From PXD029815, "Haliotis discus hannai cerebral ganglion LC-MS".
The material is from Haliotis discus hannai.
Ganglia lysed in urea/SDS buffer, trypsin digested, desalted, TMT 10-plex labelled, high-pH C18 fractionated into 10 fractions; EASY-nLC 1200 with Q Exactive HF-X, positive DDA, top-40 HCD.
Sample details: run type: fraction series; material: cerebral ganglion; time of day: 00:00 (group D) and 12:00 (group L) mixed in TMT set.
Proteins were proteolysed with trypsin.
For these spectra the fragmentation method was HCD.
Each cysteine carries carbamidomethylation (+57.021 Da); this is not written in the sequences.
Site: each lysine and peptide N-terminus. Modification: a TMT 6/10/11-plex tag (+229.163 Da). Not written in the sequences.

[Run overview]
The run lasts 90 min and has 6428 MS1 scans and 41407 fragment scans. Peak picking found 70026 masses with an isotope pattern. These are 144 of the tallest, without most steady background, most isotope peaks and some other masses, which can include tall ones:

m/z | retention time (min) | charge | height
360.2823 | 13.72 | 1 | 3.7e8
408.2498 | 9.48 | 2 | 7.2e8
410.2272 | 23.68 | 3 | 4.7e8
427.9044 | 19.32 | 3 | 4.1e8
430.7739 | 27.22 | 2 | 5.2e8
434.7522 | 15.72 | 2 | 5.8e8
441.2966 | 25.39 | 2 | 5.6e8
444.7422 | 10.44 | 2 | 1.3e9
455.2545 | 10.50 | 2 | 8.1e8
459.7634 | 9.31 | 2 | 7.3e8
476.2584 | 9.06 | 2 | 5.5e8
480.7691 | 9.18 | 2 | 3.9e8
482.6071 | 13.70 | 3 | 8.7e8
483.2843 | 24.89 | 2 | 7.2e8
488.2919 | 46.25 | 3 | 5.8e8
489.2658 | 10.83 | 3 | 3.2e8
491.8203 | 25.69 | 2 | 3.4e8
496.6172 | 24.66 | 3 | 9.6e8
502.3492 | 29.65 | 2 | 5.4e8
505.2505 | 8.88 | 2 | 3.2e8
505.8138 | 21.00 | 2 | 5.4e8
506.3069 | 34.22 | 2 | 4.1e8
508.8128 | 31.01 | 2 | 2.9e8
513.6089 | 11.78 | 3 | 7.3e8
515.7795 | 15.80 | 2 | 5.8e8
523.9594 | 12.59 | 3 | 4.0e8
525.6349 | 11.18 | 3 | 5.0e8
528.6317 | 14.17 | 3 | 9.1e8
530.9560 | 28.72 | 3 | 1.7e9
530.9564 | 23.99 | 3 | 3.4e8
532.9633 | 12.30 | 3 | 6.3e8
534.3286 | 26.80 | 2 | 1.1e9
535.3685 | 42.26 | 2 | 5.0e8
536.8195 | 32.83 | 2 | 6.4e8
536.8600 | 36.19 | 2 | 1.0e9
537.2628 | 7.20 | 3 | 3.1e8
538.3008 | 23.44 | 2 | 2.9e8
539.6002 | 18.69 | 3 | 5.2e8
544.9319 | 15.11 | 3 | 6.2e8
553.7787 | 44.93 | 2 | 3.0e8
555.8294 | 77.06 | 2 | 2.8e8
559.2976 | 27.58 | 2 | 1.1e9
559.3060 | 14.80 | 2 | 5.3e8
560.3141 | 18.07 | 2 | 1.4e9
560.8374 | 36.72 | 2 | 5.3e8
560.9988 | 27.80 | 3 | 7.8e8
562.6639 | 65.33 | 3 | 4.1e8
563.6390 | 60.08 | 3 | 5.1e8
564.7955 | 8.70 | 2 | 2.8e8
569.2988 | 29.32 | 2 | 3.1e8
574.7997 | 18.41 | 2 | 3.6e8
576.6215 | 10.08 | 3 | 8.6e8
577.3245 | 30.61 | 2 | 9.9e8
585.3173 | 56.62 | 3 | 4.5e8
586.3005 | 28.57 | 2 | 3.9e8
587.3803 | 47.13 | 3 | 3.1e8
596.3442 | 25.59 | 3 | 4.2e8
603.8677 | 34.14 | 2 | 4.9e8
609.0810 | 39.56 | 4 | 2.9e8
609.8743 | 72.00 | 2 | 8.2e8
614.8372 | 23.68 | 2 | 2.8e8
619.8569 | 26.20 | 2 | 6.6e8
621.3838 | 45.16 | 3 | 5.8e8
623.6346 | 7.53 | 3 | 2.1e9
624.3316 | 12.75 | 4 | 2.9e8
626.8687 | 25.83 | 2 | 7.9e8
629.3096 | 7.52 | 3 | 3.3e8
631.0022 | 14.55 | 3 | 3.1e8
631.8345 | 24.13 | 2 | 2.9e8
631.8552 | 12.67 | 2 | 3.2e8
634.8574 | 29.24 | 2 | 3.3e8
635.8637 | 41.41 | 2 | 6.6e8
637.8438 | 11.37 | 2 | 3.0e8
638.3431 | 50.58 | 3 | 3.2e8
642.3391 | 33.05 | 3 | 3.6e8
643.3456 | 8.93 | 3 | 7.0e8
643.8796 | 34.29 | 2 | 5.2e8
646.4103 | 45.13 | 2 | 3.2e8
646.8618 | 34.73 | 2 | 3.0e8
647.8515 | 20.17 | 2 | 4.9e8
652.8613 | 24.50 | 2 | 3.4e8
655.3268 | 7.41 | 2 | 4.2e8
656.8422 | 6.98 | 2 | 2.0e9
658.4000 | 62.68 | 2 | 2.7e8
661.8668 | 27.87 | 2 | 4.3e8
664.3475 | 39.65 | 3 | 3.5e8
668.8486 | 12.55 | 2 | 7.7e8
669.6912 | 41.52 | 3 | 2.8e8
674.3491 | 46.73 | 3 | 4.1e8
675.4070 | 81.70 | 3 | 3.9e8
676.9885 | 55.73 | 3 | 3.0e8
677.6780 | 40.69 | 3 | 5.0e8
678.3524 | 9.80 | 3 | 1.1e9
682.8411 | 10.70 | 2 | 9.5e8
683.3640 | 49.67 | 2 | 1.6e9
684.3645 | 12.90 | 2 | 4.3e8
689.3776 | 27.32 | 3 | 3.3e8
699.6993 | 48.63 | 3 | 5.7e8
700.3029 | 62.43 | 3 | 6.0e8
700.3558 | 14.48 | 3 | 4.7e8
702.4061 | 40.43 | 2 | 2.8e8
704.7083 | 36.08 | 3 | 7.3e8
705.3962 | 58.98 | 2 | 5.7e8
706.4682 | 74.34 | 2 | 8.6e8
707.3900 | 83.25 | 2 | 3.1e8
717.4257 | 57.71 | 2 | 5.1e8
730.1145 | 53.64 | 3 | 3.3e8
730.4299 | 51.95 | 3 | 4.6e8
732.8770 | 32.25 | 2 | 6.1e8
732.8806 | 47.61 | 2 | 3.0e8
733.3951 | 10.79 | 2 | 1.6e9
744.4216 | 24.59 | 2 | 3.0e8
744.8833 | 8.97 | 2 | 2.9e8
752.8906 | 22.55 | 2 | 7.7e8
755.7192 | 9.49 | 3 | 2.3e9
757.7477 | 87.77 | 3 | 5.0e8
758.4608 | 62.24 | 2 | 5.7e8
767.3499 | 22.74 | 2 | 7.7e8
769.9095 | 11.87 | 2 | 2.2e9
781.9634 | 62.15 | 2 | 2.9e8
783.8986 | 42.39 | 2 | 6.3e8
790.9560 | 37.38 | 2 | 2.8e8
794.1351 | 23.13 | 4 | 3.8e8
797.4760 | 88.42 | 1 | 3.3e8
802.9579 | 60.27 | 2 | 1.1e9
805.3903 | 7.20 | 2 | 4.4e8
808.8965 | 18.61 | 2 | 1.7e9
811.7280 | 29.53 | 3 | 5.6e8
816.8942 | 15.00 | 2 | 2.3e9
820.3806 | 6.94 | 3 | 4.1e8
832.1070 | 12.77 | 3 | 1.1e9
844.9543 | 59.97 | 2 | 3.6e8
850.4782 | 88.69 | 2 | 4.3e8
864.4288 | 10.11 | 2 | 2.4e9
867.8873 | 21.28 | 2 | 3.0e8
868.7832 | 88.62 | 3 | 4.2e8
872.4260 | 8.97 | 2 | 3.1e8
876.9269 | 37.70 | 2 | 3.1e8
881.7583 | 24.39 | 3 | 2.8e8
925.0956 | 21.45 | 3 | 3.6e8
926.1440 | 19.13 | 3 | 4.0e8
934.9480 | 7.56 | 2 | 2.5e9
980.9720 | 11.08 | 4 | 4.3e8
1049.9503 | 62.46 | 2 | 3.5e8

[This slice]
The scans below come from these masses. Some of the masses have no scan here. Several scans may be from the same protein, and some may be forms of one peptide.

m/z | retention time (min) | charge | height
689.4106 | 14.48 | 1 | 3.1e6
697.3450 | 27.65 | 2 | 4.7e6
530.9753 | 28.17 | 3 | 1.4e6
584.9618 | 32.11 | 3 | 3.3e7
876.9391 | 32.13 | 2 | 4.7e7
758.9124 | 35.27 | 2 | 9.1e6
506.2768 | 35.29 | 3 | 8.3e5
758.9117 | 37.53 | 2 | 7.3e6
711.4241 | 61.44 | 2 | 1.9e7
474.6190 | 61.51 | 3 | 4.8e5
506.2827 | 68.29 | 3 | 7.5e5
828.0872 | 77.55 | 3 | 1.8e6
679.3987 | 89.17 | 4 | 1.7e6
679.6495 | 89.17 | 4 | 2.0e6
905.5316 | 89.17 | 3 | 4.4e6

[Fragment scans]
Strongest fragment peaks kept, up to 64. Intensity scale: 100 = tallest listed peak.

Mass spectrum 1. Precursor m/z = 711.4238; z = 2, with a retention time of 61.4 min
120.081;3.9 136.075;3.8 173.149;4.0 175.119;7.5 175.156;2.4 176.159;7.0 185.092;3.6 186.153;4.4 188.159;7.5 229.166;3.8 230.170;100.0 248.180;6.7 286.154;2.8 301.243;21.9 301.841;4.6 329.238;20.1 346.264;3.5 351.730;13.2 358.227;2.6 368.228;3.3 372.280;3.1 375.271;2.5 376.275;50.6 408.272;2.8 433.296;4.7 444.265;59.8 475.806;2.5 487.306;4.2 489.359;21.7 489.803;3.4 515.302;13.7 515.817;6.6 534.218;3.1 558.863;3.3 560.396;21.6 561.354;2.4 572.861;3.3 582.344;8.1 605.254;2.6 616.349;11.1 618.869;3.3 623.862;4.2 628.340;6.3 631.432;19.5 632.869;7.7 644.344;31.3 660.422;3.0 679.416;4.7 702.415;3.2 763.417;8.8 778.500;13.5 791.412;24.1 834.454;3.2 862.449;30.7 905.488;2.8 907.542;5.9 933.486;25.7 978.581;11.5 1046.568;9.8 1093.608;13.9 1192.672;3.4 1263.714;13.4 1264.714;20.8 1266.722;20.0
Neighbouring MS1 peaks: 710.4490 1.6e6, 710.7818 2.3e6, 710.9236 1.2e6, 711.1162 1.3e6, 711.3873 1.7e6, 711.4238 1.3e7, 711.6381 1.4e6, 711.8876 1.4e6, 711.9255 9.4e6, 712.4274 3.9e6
Fragment assignments:
376.275,y1 +K
489.359,y2 +L
560.396,y3 +A
631.432,y4 +A
778.500,y5 +F
907.542,y6 +E
978.581,y7 +A
1093.608,y8 +N[+0.9840]
329.238,b1 +V
444.265,b2 +N[+0.9840]
515.302,b3 +A
644.344,b4 +E
791.412,b5 +F
862.449,b6 +A
933.486,b7 +A
1046.568,b8 +L
301.243,a1
487.306,a3
616.349,a4
763.417,a5
834.454,a6
905.488,a7
702.415,parent-H2O++
120.081,F immonium
230.170,intact tag
Best candidate: VN[+0.9840]AEFAALK
Certainty: confident, 99%
Lower-ranked matches: none found

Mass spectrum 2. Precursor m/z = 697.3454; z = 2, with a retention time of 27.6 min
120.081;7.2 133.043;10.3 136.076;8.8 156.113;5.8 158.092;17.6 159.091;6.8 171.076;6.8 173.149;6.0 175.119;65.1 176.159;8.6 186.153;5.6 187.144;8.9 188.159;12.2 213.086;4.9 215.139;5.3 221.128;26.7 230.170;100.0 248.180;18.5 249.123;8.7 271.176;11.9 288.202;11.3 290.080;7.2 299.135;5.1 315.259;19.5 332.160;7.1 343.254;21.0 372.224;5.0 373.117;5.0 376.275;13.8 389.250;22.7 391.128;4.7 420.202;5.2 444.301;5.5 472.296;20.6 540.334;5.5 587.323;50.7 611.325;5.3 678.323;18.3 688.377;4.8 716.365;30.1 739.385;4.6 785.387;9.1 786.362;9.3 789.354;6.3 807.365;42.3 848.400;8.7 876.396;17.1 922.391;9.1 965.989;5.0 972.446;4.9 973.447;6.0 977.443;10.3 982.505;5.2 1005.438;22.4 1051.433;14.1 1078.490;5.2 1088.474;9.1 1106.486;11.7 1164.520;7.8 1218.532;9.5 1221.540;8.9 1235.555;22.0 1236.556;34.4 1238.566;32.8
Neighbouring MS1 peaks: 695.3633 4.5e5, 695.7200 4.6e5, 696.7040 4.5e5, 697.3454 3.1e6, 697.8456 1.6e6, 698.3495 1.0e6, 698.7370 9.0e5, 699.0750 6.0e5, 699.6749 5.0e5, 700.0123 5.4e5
Fragment assignments:
175.119,y1 +R
288.202,y2 +L
389.250,y3 +T
678.323,y5 +CE
807.365,y6 +E
922.391,y7 +D
1051.433,y8 +E
343.254,b1 +L
472.296,b2 +E
587.323,b3 +D
716.365,b4 +E
876.396,b5 +C
1005.438,b6 +E
1106.486,b7 +T
158.092,y1-NH3
271.176,y2-NH3
372.224,y3-NH3
789.354,y6-H2O
1088.474,b7-H2O
315.259,a1
444.301,a2
848.400,a5
977.443,a6
1078.490,a7
187.144,int TL-CO
215.139,int TL
290.080,int EC
373.117,int CET-H2O
391.128,int CET
133.043,C(cam) immonium
230.170,intact tag
Best candidate: LEDECETLR
Certainty: confident, 99%
Lower-ranked matches: none found

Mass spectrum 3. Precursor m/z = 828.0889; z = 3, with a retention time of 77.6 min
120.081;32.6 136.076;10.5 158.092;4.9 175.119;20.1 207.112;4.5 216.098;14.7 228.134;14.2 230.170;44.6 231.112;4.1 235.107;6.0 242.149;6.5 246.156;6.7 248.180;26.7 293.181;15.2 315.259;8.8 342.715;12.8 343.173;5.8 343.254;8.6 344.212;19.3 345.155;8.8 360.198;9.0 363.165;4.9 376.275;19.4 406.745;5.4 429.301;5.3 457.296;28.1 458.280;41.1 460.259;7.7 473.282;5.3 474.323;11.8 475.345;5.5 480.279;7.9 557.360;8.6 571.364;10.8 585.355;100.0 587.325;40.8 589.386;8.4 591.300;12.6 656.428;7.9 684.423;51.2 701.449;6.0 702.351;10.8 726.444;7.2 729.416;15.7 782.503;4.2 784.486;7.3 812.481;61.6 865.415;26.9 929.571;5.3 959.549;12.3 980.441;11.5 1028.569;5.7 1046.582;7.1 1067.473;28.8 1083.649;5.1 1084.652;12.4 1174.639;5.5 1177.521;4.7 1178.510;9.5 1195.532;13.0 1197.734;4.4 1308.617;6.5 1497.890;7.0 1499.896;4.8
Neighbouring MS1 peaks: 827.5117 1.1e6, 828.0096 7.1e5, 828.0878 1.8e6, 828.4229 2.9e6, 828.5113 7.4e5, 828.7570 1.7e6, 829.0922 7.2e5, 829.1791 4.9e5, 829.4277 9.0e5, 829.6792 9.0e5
Fragment assignments:
175.119,y1 +R
246.156,y2 +A
360.198,y3 +N
473.282,y4 +L
587.325,y5 +N
702.351,y6 +D
865.415,y7 +Y
980.441,y8 +D
1067.473,y9 +S
1195.532,y10 +Q
1308.617,y11 +L
344.212,b1 +N
457.296,b2 +L
585.355,b3 +Q
684.423,b4 +V
812.481,b5 +Q
959.549,b6 +F
1046.582,b7 +S
1174.639,b8 +Q
158.092,y1-NH3
343.173,y3-NH3
1177.521,y10-H2O
1178.510,y10-NH3
1028.569,b7-H2O
429.301,a2
557.360,a3
656.428,a4
784.486,a5
207.112,int FS-CO
216.098,int SQ
228.134,int QV
235.107,int FS
242.149,int LQ
345.155,int QFS-H2O
363.165,int QFS
120.081,F immonium
136.076,Y immonium
230.170,intact tag
Best candidate: NLQVQFSQLQSDYDNLNAR
Certainty: confident, 99%
Lower-ranked matches: none found

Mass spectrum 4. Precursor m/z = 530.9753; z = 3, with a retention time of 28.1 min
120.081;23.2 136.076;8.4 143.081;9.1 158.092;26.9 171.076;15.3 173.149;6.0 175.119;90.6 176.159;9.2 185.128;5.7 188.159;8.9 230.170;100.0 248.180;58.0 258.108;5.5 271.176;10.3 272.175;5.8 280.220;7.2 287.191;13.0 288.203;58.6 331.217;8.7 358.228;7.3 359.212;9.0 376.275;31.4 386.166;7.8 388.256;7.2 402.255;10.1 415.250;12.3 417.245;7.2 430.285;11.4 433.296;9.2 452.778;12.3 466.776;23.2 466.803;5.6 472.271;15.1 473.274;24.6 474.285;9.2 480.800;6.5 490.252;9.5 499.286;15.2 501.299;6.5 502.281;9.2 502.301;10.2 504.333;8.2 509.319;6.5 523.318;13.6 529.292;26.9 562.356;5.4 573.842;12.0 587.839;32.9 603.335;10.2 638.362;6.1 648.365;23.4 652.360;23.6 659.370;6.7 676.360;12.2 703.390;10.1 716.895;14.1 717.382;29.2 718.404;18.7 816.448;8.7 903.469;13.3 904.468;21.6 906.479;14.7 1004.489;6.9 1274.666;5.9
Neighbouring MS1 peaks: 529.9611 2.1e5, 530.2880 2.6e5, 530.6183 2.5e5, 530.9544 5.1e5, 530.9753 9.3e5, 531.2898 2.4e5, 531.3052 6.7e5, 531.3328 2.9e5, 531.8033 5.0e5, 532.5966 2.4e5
Fragment assignments:
175.119,y1 +R
288.203,y2 +L
417.245,y3 +E
659.370,y5 +LE
1004.489,y8 +SEE
402.255,b3++ +KSE
466.776,b4++ +E
523.318,b5++ +L
587.839,b6++ +E
652.360,b7++ +E
158.092,y1-NH3
271.176,y2-NH3
230.170,intact tag
Best candidate: KSEELEELR
Certainty: confident, 99%
Lower-ranked matches: none found

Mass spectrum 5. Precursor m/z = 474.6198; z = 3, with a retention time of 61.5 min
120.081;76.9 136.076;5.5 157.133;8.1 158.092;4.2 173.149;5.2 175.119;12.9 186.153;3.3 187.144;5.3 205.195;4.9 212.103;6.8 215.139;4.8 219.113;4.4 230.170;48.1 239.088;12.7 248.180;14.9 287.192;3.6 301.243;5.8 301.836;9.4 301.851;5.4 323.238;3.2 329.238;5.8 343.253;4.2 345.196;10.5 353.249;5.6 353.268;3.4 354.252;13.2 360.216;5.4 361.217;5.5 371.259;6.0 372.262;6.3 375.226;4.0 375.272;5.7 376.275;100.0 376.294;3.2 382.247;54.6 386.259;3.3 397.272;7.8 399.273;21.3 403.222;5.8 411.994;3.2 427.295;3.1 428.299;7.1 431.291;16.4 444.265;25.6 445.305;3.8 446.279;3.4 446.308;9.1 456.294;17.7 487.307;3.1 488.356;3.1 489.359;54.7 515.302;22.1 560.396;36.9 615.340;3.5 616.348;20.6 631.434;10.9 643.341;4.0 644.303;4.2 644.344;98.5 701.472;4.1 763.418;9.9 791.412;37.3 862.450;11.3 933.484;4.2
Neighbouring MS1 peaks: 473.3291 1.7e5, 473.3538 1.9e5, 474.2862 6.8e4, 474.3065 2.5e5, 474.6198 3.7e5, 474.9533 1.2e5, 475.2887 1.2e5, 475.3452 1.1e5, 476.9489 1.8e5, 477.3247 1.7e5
The same neutral mass as scan 1, in a different charge state and at about the same time. Recurring here: scan 1's b4, b5, b6, b7, y1, y2, y3 and y4.
Fragment assignments:
376.275,y1 +K
489.359,y2 +L
560.396,y3 +A
631.434,y4 +A
329.238,b1 +V
444.265,b2 +N[+0.9840]
515.302,b3 +A
644.344,b4 +E
791.412,b5 +F
862.450,b6 +A
933.484,b7 +A
301.243,a1
487.307,a3
616.348,a4
763.418,a5
219.113,int FA
120.081,F immonium
230.170,intact tag
Best candidate: VN[+0.9840]AEFAALK
Certainty: confident, 99%
Lower-ranked matches: none found

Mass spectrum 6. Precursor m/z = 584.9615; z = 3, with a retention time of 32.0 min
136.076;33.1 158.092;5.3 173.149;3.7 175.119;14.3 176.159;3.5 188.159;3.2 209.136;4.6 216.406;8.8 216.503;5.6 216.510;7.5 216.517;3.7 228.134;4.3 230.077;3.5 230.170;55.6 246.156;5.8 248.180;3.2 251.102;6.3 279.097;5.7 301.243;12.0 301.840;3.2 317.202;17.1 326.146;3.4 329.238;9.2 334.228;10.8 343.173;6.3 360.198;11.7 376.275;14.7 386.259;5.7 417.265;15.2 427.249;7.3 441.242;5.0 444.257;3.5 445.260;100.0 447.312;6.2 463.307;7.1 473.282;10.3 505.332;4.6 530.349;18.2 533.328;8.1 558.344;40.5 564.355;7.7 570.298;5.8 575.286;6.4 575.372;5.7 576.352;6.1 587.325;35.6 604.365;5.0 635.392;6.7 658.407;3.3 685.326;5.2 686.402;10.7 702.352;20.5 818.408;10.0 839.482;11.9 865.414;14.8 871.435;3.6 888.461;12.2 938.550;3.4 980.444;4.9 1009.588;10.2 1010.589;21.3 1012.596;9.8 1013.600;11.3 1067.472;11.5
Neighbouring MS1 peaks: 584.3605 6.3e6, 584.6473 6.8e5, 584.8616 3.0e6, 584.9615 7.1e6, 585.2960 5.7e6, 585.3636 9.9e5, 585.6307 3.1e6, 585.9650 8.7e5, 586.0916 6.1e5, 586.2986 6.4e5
Against scan 3, this peptide measures about 729.38 Da lighter. The peaks in common include scan 3's y2, y3, y4, y5, y6, y7, y8 and y9. Shifted by that mass: that scan's b7 to 317.202 (b1 here), b8 to 445.260 (b2 here).
Fragment assignments:
175.119,y1 +R
246.156,y2 +A
360.198,y3 +N
473.282,y4 +L
587.325,y5 +N
702.352,y6 +D
865.414,y7 +Y
980.444,y8 +D
1067.472,y9 +S
317.202,b1 +S
445.260,b2 +Q
558.344,b3 +L
686.402,b4 +Q
888.461,b6 +SD
158.092,y1-NH3
343.173,y3-NH3
570.298,y5-NH3
685.326,y6-NH3
427.249,b2-H2O
871.435,b6-NH3
417.265,a2
530.349,a3
658.407,a4
228.134,int NL
230.077,int DN
251.102,int DY-CO
279.097,int DY
136.076,Y immonium
230.170,intact tag
Best candidate: SQLQSDYDNLNAR
Certainty: confident, 99%
Lower-ranked matches: none found

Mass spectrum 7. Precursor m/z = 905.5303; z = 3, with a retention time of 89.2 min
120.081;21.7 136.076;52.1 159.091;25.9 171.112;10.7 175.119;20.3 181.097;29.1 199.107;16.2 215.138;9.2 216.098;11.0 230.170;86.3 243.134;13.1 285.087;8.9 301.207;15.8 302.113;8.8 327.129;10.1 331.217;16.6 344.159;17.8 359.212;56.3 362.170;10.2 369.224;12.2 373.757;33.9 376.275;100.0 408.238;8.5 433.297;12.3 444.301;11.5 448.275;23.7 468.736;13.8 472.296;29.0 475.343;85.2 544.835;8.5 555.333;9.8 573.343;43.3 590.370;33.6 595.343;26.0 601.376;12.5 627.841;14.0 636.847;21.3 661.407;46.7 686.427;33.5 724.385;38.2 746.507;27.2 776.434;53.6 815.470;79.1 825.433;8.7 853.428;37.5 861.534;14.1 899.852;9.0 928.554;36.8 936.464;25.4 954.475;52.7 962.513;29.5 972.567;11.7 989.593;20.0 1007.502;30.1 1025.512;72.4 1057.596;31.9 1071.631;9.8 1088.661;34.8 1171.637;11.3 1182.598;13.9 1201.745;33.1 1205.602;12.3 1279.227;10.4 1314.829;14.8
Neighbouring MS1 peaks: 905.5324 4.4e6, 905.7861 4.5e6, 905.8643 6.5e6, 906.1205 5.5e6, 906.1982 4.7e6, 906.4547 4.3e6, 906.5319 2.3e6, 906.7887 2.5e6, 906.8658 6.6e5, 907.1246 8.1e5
Fragment assignments:
175.119,y1 +R
746.507,y4 +LTK
373.757,y4++
861.534,y5 +D
989.593,y6 +Q
1088.661,y7 +V
544.835,y7++
1201.745,y8 +I
601.376,y8++
1314.829,y9 +I
359.212,b1 +E
472.296,b2 +I
573.343,b3 +T
686.427,b4 +I
815.470,b5 +E
928.554,b6 +L
1057.596,b7 +E
1171.637,b8 +N
972.567,y6-NH3
555.333,b3-H2O
331.217,a1
444.301,a2
899.852,parent-NH3+++
230.170,intact tag
Best candidate: EITIELENTQIIVQDLTKR
Certainty: confident, 99%
Lower-ranked matches: none found

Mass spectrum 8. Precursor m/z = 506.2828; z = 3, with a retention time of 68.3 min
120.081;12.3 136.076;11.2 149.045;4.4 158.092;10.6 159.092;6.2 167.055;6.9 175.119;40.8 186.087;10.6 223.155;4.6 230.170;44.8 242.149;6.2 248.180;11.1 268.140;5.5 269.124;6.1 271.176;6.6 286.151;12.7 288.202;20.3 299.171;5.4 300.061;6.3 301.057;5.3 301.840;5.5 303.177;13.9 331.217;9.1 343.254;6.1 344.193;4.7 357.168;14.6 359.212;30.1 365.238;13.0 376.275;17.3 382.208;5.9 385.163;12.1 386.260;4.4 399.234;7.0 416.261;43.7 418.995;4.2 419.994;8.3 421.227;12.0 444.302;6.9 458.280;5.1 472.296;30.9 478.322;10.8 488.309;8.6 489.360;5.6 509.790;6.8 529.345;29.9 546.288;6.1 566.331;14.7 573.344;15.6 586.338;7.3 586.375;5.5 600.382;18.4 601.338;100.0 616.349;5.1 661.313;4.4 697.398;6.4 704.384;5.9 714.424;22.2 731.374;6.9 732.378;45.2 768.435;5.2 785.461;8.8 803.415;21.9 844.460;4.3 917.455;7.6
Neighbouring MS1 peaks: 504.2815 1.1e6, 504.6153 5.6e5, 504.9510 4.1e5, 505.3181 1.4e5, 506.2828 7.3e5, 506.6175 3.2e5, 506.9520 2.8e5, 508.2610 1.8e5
Fragment assignments:
175.119,y1 +R
303.177,y2 +Q
416.261,y3 +L
529.345,y4 +I
331.217,b1 +T
444.302,b2 +L
573.344,b3 +E
158.092,y1-NH3
286.151,y2-NH3
399.234,y3-NH3
230.170,intact tag
Best candidate: TLENENGILQR picked at isotope +1
Certainty: confident, 98%
Lower-ranked matches: none found

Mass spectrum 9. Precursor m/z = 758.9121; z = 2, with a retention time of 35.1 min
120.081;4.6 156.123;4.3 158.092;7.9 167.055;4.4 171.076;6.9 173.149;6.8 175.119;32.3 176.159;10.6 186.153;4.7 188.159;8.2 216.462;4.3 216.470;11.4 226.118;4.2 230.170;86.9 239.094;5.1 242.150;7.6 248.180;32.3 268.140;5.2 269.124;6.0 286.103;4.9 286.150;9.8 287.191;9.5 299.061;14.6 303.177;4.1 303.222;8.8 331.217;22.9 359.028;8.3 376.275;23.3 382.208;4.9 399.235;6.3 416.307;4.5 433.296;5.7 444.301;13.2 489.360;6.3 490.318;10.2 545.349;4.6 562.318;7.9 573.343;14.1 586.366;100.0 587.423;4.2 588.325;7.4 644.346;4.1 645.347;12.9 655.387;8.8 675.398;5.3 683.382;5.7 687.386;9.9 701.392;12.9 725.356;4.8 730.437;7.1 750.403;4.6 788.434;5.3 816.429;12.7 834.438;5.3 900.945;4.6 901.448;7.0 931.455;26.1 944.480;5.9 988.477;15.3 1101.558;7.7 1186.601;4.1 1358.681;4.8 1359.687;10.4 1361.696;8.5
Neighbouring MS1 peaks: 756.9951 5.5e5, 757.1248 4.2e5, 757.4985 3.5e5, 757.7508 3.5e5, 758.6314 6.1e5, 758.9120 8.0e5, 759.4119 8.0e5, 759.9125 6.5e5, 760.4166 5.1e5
Fragment assignments:
175.119,y1 +R
303.177,y2 +Q
586.366,y5 +GIL
701.392,y6 +N[+0.9840]
944.480,y8 +NE
1186.601,y10 +LE
331.217,b1 +T
444.301,b2 +L
573.343,b3 +E
687.386,b4 +N
816.429,b5 +E
931.455,b6 +N[+0.9840]
988.477,b7 +G
1101.558,b8 +I
158.092,y1-NH3
286.150,y2-NH3
399.235,y3-NH3
303.222,a1
416.307,a2
545.349,a3
788.434,a5
750.403,parent-NH3++
242.150,int LQ
230.170,intact tag
Best candidate: TLENEN[+0.9840]GILQR
Certainty: confident, 99%
Lower-ranked matches: none found

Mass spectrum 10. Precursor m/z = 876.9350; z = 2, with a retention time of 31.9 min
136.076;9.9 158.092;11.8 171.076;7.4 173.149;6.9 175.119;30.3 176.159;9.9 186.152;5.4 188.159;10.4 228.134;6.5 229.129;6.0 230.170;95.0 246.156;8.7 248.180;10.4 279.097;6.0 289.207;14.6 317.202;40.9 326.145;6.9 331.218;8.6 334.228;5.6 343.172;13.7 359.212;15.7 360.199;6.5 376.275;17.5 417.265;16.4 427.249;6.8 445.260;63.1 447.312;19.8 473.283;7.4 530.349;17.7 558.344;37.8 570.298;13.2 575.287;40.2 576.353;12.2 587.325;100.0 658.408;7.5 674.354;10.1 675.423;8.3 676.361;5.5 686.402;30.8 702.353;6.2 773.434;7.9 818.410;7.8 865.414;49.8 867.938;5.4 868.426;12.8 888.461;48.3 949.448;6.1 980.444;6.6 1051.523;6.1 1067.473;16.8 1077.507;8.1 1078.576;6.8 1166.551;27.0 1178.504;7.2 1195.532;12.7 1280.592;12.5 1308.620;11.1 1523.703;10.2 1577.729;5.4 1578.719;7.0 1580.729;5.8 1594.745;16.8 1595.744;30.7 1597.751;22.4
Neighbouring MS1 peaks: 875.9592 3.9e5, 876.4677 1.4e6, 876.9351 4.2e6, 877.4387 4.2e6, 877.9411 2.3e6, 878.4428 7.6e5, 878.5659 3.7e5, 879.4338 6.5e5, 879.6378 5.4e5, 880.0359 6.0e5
Same neutral mass as scan 6, at another charge and at about the same time. Recurring here: scan 6's y2, y3, y4, y5, y6, y7, y8 and y9.
Fragment assignments:
175.119,y1 +R
246.156,y2 +A
360.199,y3 +N
473.283,y4 +L
587.325,y5 +N
702.353,y6 +D
865.414,y7 +Y
980.444,y8 +D
1067.473,y9 +S
1195.532,y10 +Q
1308.620,y11 +L
317.202,b1 +S
445.260,b2 +Q
558.344,b3 +L
686.402,b4 +Q
773.434,b5 +S
888.461,b6 +D
1051.523,b7 +Y
1166.551,b8 +D
1280.592,b9 +N
158.092,y1-NH3
229.129,y2-NH3
343.172,y3-NH3
570.298,y5-NH3
1178.504,y10-NH3
427.249,b2-H2O
289.207,a1
417.265,a2
530.349,a3
658.408,a4
867.938,parent-H2O++
868.426,parent-NH3++
228.134,int NL
279.097,int DY
136.076,Y immonium
230.170,intact tag
Best candidate: SQLQSDYDNLNAR
Certainty: confident, 99%
Lower-ranked matches: none found

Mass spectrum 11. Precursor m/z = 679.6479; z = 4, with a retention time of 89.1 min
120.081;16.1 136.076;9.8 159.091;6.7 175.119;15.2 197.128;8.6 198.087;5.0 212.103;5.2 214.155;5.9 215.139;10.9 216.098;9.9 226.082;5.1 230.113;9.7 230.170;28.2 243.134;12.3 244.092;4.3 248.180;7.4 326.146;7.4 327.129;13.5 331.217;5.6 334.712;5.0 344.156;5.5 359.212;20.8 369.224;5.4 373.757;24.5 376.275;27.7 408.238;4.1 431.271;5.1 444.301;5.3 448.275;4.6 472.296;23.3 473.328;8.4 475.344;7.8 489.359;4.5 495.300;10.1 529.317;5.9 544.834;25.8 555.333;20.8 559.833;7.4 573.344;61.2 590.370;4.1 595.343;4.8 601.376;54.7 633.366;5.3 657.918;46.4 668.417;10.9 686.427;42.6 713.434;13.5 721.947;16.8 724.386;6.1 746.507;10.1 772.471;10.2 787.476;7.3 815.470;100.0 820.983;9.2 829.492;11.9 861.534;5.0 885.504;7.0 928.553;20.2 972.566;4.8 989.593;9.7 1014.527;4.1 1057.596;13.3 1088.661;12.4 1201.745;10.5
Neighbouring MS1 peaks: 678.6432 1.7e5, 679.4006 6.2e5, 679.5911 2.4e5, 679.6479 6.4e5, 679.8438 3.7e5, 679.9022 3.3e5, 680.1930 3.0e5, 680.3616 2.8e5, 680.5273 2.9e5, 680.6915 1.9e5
Fragment assignments:
175.119,y1 +R
746.507,y4 +LTK
373.757,y4++
861.534,y5 +D
431.271,y5++
989.593,y6 +Q
495.300,y6++
1088.661,y7 +V
544.834,y7++
1201.745,y8 +I
601.376,y8++
657.918,y9++ +I
721.947,y10++ +Q
772.471,y11++ +T
829.492,y12++ +N
359.212,b1 +E
472.296,b2 +I
573.344,b3 +T
686.427,b4 +I
815.470,b5 +E
928.553,b6 +L
1057.596,b7 +E
972.566,y6-NH3
713.434,y10-NH3++
820.983,y12-NH3++
885.504,y13-NH3++
555.333,b3-H2O
668.417,b4-H2O
331.217,a1
444.301,a2
787.476,a5
197.128,int IT-H2O
198.087,int NT-H2O
212.103,int TQ-H2O
215.139,int IT
216.098,int NT
226.082,int EN-H2O
230.113,int TQ
243.134,int IE
244.092,int EN
326.146,int NTQ-H2O
344.156,int NTQ
230.170,intact tag
Best candidate: EITIELENTQIIVQDLTKR picked at isotope +1
Certainty: confident, 99%
Lower-ranked matches: none found

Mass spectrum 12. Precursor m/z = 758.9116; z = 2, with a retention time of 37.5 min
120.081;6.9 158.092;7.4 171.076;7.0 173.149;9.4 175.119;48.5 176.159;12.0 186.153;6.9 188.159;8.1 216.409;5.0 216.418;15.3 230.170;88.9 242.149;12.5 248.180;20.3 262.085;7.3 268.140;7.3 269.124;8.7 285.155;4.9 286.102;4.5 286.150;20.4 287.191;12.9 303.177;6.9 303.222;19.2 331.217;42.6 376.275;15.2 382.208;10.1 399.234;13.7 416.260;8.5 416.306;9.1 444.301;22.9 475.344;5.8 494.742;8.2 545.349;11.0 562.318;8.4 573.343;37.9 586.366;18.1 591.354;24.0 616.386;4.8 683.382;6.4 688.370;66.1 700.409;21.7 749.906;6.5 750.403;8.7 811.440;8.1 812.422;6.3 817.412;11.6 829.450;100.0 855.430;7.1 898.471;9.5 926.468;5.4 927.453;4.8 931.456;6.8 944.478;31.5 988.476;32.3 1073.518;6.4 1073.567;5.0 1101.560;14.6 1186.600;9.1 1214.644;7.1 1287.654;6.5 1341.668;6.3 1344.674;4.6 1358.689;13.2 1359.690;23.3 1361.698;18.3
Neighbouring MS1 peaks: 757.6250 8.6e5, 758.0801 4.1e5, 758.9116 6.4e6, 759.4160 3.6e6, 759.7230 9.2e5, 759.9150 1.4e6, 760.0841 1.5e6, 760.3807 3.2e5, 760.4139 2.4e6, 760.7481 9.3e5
The same precursor as scan 9, but 2 min later. A modification may sit on another residue here, which would move the fragments between the two sites. Shared peaks include that scan's b6, b7, b8, y1, y2, y5, y8 and y10.
Fragment assignments:
175.119,y1 +R
303.177,y2 +Q
416.260,y3 +L
586.366,y5 +GI
700.409,y6 +N
829.450,y7 +E
944.478,y8 +N[+0.9840]
1073.518,y9 +E
1186.600,y10 +L
331.217,b1 +T
444.301,b2 +L
573.343,b3 +E
688.370,b4 +N[+0.9840]
817.412,b5 +E
931.456,b6 +N
988.476,b7 +G
1101.560,b8 +I
1214.644,b9 +L
158.092,y1-NH3
286.150,y2-NH3
399.234,y3-NH3
683.382,y6-NH3
811.440,y7-H2O
812.422,y7-NH3
926.468,y8-H2O
927.453,y8-NH3
303.222,a1
416.306,a2
545.349,a3
1073.567,a8
749.906,parent-H2O++
750.403,parent-NH3++
242.149,int LQ
285.155,int NGI
230.170,intact tag
Best candidate: TLEN[+0.9840]ENGILQR
Certainty: confident, 99%
Lower-ranked matches: none found

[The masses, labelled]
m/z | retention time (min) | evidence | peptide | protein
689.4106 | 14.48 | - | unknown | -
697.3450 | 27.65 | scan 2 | LEDECETLR | Paramyosin (A0A286QYA2)
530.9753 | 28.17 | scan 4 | KSEELEELR | Paramyosin (A0A286QYA2)
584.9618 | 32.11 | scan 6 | SQLQSDYDNLNAR | Paramyosin (A0A286QYA2)
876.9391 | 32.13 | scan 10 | SQLQSDYDNLNAR | Paramyosin (A0A286QYA2)
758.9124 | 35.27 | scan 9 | TLENEN[+0.9840]GILQR | Paramyosin (A0A286QYA2)
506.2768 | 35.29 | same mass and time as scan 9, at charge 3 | TLENEN[+0.9840]GILQR | Paramyosin (A0A286QYA2)
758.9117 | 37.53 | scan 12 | TLEN[+0.9840]ENGILQR | Paramyosin (A0A286QYA2)
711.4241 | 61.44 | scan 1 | VN[+0.9840]AEFAALK | Paramyosin (A0A286QYA2)
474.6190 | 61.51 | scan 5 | VN[+0.9840]AEFAALK | Paramyosin (A0A286QYA2)
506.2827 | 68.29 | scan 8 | TLENENGILQR picked at isotope +1 | Paramyosin (A0A286QYA2)
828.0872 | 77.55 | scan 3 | NLQVQFSQLQSDYDNLNAR | Paramyosin (A0A286QYA2)
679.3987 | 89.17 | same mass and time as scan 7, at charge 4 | EITIELENTQIIVQDLTKR | Paramyosin (A0A286QYA2)
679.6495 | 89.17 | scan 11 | EITIELENTQIIVQDLTKR picked at isotope +1 | Paramyosin (A0A286QYA2)
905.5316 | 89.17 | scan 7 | EITIELENTQIIVQDLTKR | Paramyosin (A0A286QYA2)

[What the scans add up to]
- Scans 1, 2, 3, 4, 5, 6, 7, 8, 9, 10, 11 and 12: 7 peptides of Paramyosin (A0A286QYA2, Haliotis discus). These scans cover residues 250-268, 286-294, 304-312, 322-330, 349-367 and 370-380 of its 860 residues.